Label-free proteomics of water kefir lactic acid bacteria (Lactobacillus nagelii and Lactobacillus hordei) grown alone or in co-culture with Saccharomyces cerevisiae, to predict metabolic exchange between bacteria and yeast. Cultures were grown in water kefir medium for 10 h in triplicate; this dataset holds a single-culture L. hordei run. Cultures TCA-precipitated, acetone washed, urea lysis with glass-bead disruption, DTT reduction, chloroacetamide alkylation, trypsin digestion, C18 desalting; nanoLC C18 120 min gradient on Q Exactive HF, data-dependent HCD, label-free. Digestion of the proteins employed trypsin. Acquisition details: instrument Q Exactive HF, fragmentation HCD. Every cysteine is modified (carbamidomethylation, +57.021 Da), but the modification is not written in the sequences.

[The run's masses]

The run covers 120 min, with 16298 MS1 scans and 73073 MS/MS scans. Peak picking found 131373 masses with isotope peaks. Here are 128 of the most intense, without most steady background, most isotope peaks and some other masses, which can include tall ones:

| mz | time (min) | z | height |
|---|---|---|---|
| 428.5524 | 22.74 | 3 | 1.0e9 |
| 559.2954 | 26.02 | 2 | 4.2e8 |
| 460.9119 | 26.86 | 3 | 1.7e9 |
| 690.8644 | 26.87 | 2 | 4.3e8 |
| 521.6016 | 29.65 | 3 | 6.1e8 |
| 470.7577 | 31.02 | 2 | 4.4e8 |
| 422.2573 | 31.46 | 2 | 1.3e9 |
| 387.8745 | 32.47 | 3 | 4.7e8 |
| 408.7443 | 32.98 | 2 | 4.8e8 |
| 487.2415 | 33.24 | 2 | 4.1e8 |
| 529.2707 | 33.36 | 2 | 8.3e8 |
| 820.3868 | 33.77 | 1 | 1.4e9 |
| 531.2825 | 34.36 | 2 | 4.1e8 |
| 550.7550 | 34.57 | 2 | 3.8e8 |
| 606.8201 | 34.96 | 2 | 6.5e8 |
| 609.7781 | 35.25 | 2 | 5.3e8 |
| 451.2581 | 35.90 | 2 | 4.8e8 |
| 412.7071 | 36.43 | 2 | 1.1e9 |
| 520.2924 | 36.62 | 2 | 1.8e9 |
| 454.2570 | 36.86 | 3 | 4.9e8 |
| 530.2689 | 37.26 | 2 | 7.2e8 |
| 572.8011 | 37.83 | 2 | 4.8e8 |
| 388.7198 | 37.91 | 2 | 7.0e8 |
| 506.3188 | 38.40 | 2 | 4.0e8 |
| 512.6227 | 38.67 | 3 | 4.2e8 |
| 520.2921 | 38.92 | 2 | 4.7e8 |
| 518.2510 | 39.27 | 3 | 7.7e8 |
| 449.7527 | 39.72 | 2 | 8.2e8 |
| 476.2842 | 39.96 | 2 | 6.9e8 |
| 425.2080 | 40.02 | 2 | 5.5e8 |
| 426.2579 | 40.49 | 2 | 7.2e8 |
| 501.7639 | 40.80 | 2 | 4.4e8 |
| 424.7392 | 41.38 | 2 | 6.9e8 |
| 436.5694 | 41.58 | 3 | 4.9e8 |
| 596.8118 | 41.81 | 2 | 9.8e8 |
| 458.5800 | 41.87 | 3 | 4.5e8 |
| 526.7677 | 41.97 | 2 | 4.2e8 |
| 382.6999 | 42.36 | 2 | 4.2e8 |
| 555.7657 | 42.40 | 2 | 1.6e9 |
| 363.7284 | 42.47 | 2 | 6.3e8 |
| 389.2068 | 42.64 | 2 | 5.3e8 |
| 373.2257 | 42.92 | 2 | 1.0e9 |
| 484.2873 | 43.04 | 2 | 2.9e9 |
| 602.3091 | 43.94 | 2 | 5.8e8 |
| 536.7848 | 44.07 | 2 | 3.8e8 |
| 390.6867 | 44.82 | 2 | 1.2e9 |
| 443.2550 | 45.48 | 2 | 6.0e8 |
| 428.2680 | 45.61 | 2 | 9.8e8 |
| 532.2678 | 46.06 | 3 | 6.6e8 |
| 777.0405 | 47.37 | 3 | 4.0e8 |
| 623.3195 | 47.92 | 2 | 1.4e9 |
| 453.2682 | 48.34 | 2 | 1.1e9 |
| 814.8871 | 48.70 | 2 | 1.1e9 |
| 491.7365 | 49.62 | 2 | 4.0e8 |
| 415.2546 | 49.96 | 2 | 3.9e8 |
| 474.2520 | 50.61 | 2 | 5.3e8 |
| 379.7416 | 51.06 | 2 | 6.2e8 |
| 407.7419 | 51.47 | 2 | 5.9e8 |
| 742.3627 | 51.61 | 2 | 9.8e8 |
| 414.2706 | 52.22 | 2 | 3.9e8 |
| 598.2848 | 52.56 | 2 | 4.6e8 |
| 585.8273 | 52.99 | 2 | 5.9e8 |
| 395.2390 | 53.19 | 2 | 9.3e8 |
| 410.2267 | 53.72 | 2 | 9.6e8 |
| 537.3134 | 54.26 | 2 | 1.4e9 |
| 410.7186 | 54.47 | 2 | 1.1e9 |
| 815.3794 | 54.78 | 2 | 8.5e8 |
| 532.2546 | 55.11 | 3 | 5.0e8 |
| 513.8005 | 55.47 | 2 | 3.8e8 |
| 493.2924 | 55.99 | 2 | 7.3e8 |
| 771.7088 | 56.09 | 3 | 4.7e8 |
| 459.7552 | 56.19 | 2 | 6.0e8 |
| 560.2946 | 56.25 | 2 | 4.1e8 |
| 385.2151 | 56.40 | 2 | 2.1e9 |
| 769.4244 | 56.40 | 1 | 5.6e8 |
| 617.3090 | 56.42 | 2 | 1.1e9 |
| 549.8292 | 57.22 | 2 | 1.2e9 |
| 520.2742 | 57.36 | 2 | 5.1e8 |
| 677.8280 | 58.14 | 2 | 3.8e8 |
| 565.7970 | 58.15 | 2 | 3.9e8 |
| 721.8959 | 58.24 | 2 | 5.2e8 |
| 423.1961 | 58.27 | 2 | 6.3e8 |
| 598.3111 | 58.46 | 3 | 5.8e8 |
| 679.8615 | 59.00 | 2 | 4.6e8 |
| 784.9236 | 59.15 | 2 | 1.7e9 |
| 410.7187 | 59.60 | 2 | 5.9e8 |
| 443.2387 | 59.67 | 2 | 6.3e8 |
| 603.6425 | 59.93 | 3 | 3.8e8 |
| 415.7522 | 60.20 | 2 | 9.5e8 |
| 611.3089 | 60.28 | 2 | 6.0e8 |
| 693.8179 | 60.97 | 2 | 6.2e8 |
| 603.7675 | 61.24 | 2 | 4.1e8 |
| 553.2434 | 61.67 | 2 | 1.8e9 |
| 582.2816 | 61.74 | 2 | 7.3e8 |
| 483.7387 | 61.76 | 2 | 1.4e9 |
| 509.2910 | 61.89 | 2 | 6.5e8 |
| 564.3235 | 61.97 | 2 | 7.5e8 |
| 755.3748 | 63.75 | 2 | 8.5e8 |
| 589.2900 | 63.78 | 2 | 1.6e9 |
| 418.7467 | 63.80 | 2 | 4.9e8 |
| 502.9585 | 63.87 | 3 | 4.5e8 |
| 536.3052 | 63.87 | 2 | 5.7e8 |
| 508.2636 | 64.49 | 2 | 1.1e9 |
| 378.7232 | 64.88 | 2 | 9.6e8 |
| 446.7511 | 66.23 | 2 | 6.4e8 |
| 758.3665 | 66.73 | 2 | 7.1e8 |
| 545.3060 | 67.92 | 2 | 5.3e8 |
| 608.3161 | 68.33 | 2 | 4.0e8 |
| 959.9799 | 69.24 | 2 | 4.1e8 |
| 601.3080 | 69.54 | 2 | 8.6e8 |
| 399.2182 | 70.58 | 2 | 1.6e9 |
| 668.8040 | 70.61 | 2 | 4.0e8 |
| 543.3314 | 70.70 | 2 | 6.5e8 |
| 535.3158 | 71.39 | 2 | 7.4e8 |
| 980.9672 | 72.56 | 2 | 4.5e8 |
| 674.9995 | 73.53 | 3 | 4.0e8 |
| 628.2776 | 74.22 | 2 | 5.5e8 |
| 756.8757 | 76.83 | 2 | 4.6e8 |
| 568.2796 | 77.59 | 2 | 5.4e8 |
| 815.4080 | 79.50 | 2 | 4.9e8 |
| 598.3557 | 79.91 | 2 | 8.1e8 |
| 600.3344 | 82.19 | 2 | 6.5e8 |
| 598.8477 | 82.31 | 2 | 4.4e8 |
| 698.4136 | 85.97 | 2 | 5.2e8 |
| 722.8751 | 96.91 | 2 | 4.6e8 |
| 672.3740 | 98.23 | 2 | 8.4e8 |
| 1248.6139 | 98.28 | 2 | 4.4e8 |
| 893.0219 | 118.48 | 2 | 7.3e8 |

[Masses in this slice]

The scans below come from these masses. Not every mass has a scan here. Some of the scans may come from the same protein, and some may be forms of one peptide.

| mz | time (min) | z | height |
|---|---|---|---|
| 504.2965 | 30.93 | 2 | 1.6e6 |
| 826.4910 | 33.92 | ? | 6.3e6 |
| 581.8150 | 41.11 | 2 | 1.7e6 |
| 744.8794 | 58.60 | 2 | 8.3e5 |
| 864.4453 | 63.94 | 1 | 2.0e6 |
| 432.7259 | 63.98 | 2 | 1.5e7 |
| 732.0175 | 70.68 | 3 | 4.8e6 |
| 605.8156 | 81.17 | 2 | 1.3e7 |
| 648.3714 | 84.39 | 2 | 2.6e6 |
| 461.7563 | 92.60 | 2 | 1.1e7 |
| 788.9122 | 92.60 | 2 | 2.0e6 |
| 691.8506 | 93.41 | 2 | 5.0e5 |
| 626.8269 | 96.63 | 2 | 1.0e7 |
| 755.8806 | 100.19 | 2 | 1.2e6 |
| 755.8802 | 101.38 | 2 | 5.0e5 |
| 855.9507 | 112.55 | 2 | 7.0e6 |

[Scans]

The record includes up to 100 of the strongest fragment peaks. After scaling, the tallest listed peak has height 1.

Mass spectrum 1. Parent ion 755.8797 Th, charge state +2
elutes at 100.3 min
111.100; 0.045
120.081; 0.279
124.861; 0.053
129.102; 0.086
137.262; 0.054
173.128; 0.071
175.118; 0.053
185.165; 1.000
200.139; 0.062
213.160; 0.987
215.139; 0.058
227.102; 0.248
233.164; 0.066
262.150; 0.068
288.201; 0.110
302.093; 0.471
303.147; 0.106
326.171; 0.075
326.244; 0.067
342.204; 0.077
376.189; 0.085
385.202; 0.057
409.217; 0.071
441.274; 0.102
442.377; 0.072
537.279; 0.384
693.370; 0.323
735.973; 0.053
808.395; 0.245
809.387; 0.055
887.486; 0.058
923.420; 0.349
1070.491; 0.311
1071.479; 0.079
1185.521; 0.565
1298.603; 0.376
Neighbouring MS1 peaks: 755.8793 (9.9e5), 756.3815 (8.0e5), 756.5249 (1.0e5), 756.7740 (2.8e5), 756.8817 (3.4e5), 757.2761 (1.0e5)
Possible peptides:
#1 VLLDFDDGVGAFSR	almost certain, 99%
Matched peaks:
120.081	imm. F
175.118	y1
185.165	a2
213.160	b2
262.150	y2
326.244	b3
342.204	int. LLD
376.189	int. LDF
409.217	y3
441.274	b4
537.279	y5
693.370	y7
808.395	y8
923.420	y9
1070.491	y10
1185.521	y11
1298.603	y12

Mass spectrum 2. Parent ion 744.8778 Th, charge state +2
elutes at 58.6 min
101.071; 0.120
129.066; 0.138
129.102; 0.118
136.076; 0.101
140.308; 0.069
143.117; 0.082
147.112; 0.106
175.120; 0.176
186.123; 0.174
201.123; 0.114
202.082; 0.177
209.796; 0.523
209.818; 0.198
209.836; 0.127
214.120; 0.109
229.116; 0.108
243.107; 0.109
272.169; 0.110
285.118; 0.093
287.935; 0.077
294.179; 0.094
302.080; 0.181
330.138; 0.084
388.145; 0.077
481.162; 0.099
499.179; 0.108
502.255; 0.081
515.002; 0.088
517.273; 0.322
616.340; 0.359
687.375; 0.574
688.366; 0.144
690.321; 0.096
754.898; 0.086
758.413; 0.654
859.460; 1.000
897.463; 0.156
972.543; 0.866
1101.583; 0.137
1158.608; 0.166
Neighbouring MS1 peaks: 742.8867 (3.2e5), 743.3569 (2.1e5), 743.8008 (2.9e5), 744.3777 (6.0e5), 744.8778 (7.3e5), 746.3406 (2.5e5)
Possible peptides:
#1 GANSGELTAAVNVER picked at isotope +1	almost certain, 99%
Matched peaks:
101.071	a2
129.066	b2
175.120	y1
186.123	int. VN-CO
201.123	int. VE-CO
202.082	int. NS
214.120	int. VN
229.116	int. VE
243.107	b3
330.138	b4
388.145	int. NSGE
499.179	b6-NH3
517.273	y4
616.340	y5
687.375	y6
758.413	y7
859.460	y8
972.543	y9
1101.583	y10
1158.608	y11

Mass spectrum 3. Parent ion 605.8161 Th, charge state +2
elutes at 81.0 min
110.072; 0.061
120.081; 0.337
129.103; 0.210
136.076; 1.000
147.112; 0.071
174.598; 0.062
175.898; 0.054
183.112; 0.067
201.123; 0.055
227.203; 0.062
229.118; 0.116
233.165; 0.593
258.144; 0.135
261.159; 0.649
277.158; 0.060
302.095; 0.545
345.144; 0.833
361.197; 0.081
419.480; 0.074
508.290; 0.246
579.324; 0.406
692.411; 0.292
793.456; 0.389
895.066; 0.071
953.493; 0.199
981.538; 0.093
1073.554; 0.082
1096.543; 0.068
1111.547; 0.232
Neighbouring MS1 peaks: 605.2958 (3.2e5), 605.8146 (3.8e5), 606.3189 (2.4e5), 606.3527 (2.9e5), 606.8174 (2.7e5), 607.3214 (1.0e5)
Possible peptides:
#1 VGTCTLASVFR	almost certain, 99%
Matched peaks:
120.081	imm. F
129.103	a2
258.144	b3
508.290	y4
579.324	y5
692.411	y6
793.456	y7
953.493	y8
1111.547	y10

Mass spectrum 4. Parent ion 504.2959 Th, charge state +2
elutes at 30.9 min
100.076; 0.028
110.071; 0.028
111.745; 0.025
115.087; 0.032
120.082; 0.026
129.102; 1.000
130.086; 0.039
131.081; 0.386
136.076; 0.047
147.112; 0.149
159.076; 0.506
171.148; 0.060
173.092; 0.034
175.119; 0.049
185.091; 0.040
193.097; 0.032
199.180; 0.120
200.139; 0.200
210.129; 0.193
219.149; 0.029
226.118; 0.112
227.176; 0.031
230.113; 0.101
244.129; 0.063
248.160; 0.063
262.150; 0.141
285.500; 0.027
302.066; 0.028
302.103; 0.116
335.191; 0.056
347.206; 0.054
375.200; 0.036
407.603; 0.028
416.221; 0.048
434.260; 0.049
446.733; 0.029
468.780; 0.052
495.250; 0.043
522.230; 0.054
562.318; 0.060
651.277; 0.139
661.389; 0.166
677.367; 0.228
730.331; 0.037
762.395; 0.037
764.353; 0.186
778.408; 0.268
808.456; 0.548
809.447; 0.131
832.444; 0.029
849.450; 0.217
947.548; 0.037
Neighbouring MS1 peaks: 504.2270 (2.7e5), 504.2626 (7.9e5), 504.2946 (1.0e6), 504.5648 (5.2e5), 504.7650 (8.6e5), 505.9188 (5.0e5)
Possible peptides:
#1 AKFVQVTSK	almost certain, 98%
Matched peaks:
120.082	imm. F
129.102	y1-H2O
130.086	y1-NH3
147.112	y1
200.139	b2
335.191	y3
347.206	b3
375.200	int. FVQ
434.260	y4
468.780	y8 2+
562.318	y5
661.389	y6
808.456	y7

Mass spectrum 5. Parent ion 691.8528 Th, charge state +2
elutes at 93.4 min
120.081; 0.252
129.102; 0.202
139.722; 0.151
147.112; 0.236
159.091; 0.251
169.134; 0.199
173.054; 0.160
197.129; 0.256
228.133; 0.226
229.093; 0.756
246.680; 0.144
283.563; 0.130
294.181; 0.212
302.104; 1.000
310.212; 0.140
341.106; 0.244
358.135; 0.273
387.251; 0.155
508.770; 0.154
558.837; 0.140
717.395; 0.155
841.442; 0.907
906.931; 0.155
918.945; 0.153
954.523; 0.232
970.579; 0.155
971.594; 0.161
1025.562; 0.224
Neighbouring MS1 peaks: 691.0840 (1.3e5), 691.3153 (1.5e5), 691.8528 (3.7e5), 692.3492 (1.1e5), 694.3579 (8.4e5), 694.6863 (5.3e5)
Possible peptides:
#1 NNEAIGTFEIFK	almost certain, 99%
Matched peaks:
120.081	imm. F
129.102	y1-H2O
147.112	y1
229.093	b2
294.181	y2
341.106	b3-NH3
358.135	b3
841.442	y7
954.523	y8
1025.562	y9

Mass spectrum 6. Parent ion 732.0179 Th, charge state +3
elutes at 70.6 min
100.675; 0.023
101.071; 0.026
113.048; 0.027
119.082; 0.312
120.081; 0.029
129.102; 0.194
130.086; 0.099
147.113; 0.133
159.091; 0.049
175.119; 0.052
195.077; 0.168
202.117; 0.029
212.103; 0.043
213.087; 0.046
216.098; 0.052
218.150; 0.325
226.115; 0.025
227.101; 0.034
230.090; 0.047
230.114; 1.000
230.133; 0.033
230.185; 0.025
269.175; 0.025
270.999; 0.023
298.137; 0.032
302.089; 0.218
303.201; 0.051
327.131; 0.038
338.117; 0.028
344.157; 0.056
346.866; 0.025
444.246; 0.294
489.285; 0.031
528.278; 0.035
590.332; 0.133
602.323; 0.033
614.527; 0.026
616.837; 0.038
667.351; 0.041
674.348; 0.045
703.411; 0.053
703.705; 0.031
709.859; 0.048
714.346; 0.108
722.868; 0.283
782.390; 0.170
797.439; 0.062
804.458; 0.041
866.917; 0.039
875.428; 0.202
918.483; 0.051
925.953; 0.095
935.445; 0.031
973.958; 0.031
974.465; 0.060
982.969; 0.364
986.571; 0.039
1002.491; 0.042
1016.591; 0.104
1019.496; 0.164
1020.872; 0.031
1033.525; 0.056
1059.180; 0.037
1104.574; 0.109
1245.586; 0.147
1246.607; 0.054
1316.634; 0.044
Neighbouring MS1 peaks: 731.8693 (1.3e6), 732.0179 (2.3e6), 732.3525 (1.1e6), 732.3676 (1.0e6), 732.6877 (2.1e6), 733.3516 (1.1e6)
Possible peptides:
#1 TQNTWSEDKADNTITWGVK	almost certain, 99%
Matched peaks:
101.071	imm. Q
129.102	y1-H2O
130.086	y1-NH3
147.113	y1
159.091	imm. W
202.117	a2
212.103	b2-H2O
213.087	b2-NH3
216.098	int. NT
230.114	b2
303.201	y3
327.131	b3-NH3
344.157	b3
489.285	y4
590.332	y5
616.837	y11 2+
674.348	y12 2+
703.411	y6
782.390	y14 2+
804.458	y7
866.917	y15-NH3 2+
875.428	y15 2+
925.953	y16 2+
973.958	y17-H2O 2+
974.465	y17-NH3 2+
982.969	y17 2+
1033.525	y9
1104.574	y10
Probably co-isolated: ERIEWFGTPEAK (2+), giving y2 218.150, y4 444.246, b4 528.278, b8 1019.496, b10 1245.586, b11 1316.634

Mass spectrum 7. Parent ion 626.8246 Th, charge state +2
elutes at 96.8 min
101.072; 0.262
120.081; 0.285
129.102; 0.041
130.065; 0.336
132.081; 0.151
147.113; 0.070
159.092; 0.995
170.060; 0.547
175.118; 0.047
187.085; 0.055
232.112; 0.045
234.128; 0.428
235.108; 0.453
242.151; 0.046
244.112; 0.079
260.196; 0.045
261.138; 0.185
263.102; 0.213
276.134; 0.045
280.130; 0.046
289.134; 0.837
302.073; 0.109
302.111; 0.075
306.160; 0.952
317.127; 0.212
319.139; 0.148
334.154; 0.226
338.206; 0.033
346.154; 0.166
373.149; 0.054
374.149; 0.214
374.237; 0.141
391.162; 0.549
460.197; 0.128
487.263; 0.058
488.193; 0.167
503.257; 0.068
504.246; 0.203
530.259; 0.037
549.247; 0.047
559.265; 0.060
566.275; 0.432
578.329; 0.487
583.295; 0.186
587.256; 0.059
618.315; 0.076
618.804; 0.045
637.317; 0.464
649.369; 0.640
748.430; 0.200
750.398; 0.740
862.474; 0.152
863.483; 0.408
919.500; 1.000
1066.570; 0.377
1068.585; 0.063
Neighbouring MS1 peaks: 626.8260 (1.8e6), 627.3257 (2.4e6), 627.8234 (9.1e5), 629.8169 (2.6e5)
Possible peptides:
#1 WFGNVAGFNLK	almost certain, 99%
Matched peaks:
120.081	imm. F
129.102	y1-H2O
147.113	y1
159.092	imm. W
260.196	y2
276.134	int. AGF
306.160	a2
319.139	int. FGN
334.154	b2
374.237	y3
488.193	b4-NH3
578.329	y5
587.256	b5-NH3
618.315	p-NH3 2+
649.369	y6
748.430	y7
862.474	y8
919.500	y9
1066.570	y10

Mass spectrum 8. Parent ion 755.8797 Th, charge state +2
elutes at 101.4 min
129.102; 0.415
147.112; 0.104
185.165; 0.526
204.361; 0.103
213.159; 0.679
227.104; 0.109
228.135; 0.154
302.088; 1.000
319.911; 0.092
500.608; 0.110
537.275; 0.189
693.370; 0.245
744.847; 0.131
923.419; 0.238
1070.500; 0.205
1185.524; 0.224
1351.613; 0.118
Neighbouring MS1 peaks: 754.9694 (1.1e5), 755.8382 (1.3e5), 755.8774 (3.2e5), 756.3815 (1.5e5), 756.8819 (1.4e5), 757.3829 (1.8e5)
The same precursor as scan 1. Recurring here: that scan's b2, y5, y7, y9, y10 and y11.
Possible peptides:
#1 VLLDFDDGVGAFSR	highly likely, 90%
Matched peaks:
185.165	a2
213.159	b2
228.135	int. VGA
537.275	y5
693.370	y7
923.419	y9
1070.500	y10
1185.524	y11

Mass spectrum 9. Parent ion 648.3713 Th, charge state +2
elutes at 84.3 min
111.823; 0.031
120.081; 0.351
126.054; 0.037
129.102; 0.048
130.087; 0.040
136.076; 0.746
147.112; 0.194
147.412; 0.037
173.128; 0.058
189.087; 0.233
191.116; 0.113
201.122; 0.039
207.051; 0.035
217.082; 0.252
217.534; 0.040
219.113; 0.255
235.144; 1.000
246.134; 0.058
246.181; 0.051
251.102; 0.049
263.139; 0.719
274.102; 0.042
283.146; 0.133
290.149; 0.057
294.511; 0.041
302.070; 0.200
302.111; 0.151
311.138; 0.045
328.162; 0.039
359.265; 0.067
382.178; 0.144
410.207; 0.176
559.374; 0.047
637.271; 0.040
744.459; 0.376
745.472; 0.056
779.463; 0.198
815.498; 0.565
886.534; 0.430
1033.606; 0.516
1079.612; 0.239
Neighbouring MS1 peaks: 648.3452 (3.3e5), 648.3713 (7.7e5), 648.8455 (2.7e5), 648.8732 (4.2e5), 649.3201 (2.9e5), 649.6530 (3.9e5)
Possible peptides:
#1 VYFAAGQSLLVK	almost certain, 99%
Matched peaks:
120.081	imm. F
129.102	y1-H2O
130.087	y1-NH3
136.076	imm. Y
147.112	y1
173.128	int. SL-CO
191.116	int. FA-CO
201.122	int. SL
219.113	int. FA
235.144	a2
246.181	y2
263.139	b2
283.146	int. YF-CO
290.149	int. FAA
311.138	int. YF
328.162	int. AAGQ
359.265	y3
382.178	int. YFA
410.207	b3
744.459	y7
815.498	y8
886.534	y9
1033.606	y10

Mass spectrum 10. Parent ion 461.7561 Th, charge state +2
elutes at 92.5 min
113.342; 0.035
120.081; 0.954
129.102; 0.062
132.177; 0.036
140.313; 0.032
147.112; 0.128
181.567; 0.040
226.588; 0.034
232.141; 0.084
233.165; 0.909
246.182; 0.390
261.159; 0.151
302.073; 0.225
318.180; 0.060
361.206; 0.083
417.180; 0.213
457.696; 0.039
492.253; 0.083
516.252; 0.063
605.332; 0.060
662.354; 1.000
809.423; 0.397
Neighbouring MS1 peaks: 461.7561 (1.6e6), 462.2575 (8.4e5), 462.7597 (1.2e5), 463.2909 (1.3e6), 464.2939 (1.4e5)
Possible peptides:
#1 LFGLMDVK	almost certain, 99%
Matched peaks:
120.081	imm. F
129.102	y1-H2O
147.112	y1
233.165	a2
246.182	y2
261.159	b2
318.180	b3
361.206	y3
417.180	int. GLMD
492.253	y4
605.332	y5
662.354	y6
809.423	y7

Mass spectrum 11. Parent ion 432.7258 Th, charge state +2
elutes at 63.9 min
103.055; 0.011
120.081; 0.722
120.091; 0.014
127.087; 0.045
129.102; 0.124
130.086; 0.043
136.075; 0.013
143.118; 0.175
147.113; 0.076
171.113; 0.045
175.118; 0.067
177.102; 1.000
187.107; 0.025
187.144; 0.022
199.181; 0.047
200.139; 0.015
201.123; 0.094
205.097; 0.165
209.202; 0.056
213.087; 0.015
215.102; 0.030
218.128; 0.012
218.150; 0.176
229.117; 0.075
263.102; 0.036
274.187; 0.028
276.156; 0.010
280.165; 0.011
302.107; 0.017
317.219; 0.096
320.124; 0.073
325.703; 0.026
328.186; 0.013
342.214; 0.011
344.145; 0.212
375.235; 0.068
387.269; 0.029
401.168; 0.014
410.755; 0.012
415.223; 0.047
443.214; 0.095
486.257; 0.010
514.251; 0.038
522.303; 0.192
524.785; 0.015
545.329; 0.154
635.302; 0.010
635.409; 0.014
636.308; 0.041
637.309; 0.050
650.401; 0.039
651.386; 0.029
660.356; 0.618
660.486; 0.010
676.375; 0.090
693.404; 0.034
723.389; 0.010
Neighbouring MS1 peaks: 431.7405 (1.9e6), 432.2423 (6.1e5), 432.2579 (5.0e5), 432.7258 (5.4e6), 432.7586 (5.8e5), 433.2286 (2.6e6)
Possible peptides:
#1 GFDIDVAK	almost certain, 99%
Matched peaks:
120.081	imm. F
129.102	y1-H2O
130.086	y1-NH3
143.118	int. VA-CO
147.113	y1
171.113	int. VA
177.102	a2
187.107	int. DV-CO
200.139	y2-H2O
201.123	y2-NH3
205.097	b2
215.102	int. DV
218.150	y2
229.117	int. DI
263.102	int. FD
317.219	y3
320.124	b3
328.186	int. IDV
344.145	int. DID
443.214	int. DIDV
545.329	y5
660.356	y6

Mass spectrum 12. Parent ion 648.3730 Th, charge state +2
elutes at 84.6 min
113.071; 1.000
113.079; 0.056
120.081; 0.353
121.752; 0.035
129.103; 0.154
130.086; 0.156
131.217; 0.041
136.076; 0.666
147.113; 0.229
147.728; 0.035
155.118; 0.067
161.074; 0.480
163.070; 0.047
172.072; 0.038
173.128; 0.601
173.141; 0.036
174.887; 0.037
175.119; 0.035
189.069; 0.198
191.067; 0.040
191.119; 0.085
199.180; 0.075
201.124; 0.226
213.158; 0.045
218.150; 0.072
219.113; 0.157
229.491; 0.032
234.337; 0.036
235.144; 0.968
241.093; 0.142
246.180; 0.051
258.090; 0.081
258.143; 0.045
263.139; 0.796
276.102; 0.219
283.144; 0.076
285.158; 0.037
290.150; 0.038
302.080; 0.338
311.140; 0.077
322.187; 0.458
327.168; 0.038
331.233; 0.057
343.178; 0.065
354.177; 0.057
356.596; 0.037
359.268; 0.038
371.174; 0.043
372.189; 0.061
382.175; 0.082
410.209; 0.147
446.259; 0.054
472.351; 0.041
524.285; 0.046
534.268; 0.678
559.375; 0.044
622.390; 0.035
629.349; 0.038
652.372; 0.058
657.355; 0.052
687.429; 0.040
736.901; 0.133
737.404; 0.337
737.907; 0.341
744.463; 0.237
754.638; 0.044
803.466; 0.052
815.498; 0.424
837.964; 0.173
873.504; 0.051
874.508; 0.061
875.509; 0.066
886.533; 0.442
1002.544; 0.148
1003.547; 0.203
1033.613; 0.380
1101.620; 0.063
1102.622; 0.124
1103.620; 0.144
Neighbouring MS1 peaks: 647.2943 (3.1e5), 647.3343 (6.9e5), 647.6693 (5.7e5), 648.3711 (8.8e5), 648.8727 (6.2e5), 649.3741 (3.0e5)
Same precursor as scan 9 and at about the same time. Recurring here: scan 9's b3, y1, y2, y3, y7, y8, y9 and y10.
Possible peptides:
#1 VYFAAGQSLLVK	almost certain, 99%
Matched peaks:
120.081	imm. F
129.103	y1-H2O
130.086	y1-NH3
136.076	imm. Y
147.113	y1
173.128	int. SL-CO
191.119	int. FA-CO
201.124	int. SL
213.158	int. LV
219.113	int. FA
235.144	a2
246.180	y2
263.139	b2
283.144	int. YF-CO
290.150	int. FAA
311.140	int. YF
359.268	y3
382.175	int. YFA
410.209	b3
472.351	y4
534.268	b5-H2O
559.375	y5
687.429	y6
744.463	y7
815.498	y8
886.533	y9
1033.613	y10

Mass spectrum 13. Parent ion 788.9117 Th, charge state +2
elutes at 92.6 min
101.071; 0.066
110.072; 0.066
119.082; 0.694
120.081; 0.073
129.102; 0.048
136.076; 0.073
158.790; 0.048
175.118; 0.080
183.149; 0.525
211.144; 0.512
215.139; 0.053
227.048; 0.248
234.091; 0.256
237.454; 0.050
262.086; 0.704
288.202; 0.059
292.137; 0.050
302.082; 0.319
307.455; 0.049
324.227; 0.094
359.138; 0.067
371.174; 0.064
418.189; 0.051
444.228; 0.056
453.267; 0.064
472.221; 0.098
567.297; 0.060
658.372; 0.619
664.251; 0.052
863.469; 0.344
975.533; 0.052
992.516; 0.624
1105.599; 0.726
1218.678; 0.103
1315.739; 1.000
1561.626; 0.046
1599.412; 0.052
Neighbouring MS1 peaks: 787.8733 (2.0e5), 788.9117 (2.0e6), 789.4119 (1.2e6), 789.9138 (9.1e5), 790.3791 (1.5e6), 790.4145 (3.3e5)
Possible peptides:
#1 TCPIIENSNFLLR	almost certain, 99%
Matched peaks:
120.081	imm. F
175.118	y1
183.149	int. PI-CO
211.144	int. PI
234.091	a2
262.086	b2
288.202	y2
324.227	int. PII
359.138	b3
371.174	int. CPI
444.228	a4
453.267	int. PIIE
472.221	b4
567.297	b5-H2O
658.372	y11 2+
863.469	y7
992.516	y8
1105.599	y9
1218.678	y10
1315.739	y11

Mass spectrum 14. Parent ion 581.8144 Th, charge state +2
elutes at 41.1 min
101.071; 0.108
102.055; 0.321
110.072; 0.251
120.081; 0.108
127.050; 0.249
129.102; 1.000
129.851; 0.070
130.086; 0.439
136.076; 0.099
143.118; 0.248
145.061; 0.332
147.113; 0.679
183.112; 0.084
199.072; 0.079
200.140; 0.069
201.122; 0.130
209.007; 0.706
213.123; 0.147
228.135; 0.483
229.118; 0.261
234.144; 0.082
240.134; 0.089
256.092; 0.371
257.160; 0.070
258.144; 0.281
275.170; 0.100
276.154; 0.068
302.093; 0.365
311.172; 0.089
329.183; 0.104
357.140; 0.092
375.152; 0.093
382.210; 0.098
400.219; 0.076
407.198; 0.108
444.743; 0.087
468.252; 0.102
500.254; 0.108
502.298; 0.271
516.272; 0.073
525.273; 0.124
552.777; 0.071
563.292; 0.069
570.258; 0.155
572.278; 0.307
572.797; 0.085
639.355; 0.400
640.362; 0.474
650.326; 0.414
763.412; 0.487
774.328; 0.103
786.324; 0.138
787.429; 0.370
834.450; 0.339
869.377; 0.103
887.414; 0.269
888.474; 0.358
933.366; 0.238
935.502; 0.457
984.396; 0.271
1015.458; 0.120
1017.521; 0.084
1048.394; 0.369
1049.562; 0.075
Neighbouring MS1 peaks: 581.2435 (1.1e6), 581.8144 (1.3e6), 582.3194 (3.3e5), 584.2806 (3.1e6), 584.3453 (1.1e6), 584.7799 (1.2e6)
Possible peptides:
#1 INTALSEMRK	almost certain, 99%
Matched peaks:
102.055	imm. E
129.102	y1-H2O
130.086	y1-NH3
147.113	y1
200.140	a2
228.135	b2
311.172	b3-H2O
329.183	b3
382.210	y6 2+
400.219	b4
468.252	y8 2+
500.254	b9-NH3 2+
516.272	y9-H2O 2+
525.273	y9 2+
563.292	y4
650.326	y5
763.412	y6
834.450	y7
935.502	y8
Probably co-isolated: IDM(+15.99)SEYMEK (2+), giving b2 229.118, y2 276.154, y3 407.198, y4 570.258, y7 933.366, y8 1048.394

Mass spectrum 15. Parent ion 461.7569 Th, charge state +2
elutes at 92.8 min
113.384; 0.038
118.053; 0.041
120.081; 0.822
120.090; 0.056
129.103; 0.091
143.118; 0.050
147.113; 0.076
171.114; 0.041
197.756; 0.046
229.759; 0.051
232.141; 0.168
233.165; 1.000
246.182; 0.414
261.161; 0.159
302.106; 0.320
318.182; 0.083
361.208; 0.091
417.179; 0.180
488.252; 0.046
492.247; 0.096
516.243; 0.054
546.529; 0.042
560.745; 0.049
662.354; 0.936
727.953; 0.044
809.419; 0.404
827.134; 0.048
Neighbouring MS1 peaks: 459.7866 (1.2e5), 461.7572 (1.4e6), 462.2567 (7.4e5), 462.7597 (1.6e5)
Same precursor as scan 10 and at about the same time. Recurring here: scan 10's b2, b3, y1, y2, y3, y4, y6 and y7.
Possible peptides:
#1 LFGLMDVK	almost certain, 99%
Matched peaks:
120.081	imm. F
129.103	y1-H2O
143.118	int. GL-CO
147.113	y1
171.114	int. GL
233.165	a2
246.182	y2
261.161	b2
318.182	b3
361.208	y3
417.179	int. GLMD
492.247	y4
662.354	y6
809.419	y7

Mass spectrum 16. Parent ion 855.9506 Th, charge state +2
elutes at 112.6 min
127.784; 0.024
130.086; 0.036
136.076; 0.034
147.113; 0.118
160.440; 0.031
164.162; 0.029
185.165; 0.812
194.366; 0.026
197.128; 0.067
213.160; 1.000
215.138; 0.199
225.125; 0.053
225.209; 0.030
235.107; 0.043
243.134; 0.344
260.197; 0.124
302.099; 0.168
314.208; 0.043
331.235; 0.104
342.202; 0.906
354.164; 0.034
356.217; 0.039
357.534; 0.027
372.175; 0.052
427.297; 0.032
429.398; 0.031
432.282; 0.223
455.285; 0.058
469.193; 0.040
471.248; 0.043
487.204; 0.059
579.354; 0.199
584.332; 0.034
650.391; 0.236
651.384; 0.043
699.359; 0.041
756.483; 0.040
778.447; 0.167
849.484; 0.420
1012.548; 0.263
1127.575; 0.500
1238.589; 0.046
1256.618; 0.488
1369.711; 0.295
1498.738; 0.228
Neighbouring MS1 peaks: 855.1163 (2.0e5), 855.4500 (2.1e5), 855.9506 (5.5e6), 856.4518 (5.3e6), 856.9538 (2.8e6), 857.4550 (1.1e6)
Possible peptides:
#1 VLELEDYAQAFTALK	almost certain, 99%
Matched peaks:
130.086	y1-NH3
136.076	imm. Y
147.113	y1
185.165	a2
213.160	b2
215.138	int. LE-CO
225.125	int. LE-H2O
235.107	int. YA
243.134	int. LE
260.197	y2
314.208	a3
331.235	y3
342.202	b3
354.164	int. ELE-H2O
356.217	int. LEL
372.175	int. ELE
432.282	y4
455.285	b4
487.204	int. ELED
579.354	y5
584.332	b5
650.391	y6
699.359	b6
778.447	y7
849.484	y8
1012.548	y9
1127.575	y10
1256.618	y11
1369.711	y12
1498.738	y13

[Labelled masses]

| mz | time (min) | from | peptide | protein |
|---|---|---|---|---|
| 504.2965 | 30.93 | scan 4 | AKFVQVTSK | Glutamine ABC transporter substrate-binding protein (A0A3S6QLW9) |
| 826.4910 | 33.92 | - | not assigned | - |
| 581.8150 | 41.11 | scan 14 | INTALSEMRK | Glutamine ABC transporter substrate-binding protein (A0A3S6QLW9) |
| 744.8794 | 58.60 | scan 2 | GANSGELTAAVNVER picked at isotope +1 | Core domain-containing protein (A0A3Q8CK40) |
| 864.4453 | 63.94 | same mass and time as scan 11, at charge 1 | GFDIDVAK | Glutamine ABC transporter substrate-binding protein (A0A3S6QLW9) |
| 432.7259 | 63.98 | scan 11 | GFDIDVAK | Glutamine ABC transporter substrate-binding protein (A0A3S6QLW9) |
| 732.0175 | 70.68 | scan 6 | TQNTWSEDKADNTITWGVK | Glutamine ABC transporter substrate-binding protein (A0A3S6QLW9) |
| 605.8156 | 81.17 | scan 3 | VGTCTLASVFR | Core domain-containing protein (A0A3Q8CK40) |
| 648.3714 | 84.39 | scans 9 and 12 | VYFAAGQSLLVK | Glutamine ABC transporter substrate-binding protein (A0A3S6QLW9) |
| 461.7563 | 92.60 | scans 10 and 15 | LFGLMDVK | Glutamine ABC transporter substrate-binding protein (A0A3S6QLW9) |
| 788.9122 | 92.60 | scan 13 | TCPIIENSNFLLR | GNAT family N-acetyltransferase (A0A3Q8CYI2) |
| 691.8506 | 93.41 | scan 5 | NNEAIGTFEIFK | GNAT family N-acetyltransferase (A0A3Q8CYI2) |
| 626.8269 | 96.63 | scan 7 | WFGNVAGFNLK | Glutamine ABC transporter substrate-binding protein (A0A3S6QLW9) |
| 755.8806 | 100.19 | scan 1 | VLLDFDDGVGAFSR | Core domain-containing protein (A0A3Q8CK40) |
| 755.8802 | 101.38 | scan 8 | VLLDFDDGVGAFSR | Core domain-containing protein (A0A3Q8CK40) |
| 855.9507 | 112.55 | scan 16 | VLELEDYAQAFTALK | Glutamine ABC transporter substrate-binding protein (A0A3S6QLW9) |

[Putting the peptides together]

- Scans 1, 2, 3 and 8: 3 peptides of Core domain-containing protein (BSQ49_04720, A0A3Q8CK40, Liquorilactobacillus hordei). These scans cover residues 24-48 and 101-115 of its 120 residues.
- Scans 4, 6, 7, 9, 10, 11, 12, 14, 15 and 16: 8 peptides of Glutamine ABC transporter substrate-binding protein (BSQ49_01040, A0A3S6QLW9, Liquorilactobacillus hordei). These scans cover residues 28-46, 51-58, 64-71, 84-92, 125-136, 175-189, 240-249 and 260-270 of its 275 residues.
- Scans 5 and 13: 2 peptides of GNAT family N-acetyltransferase (BSQ49_05460, A0A3Q8CYI2, Liquorilactobacillus hordei). These scans cover residues 8-20 and 87-98 of its 190 residues.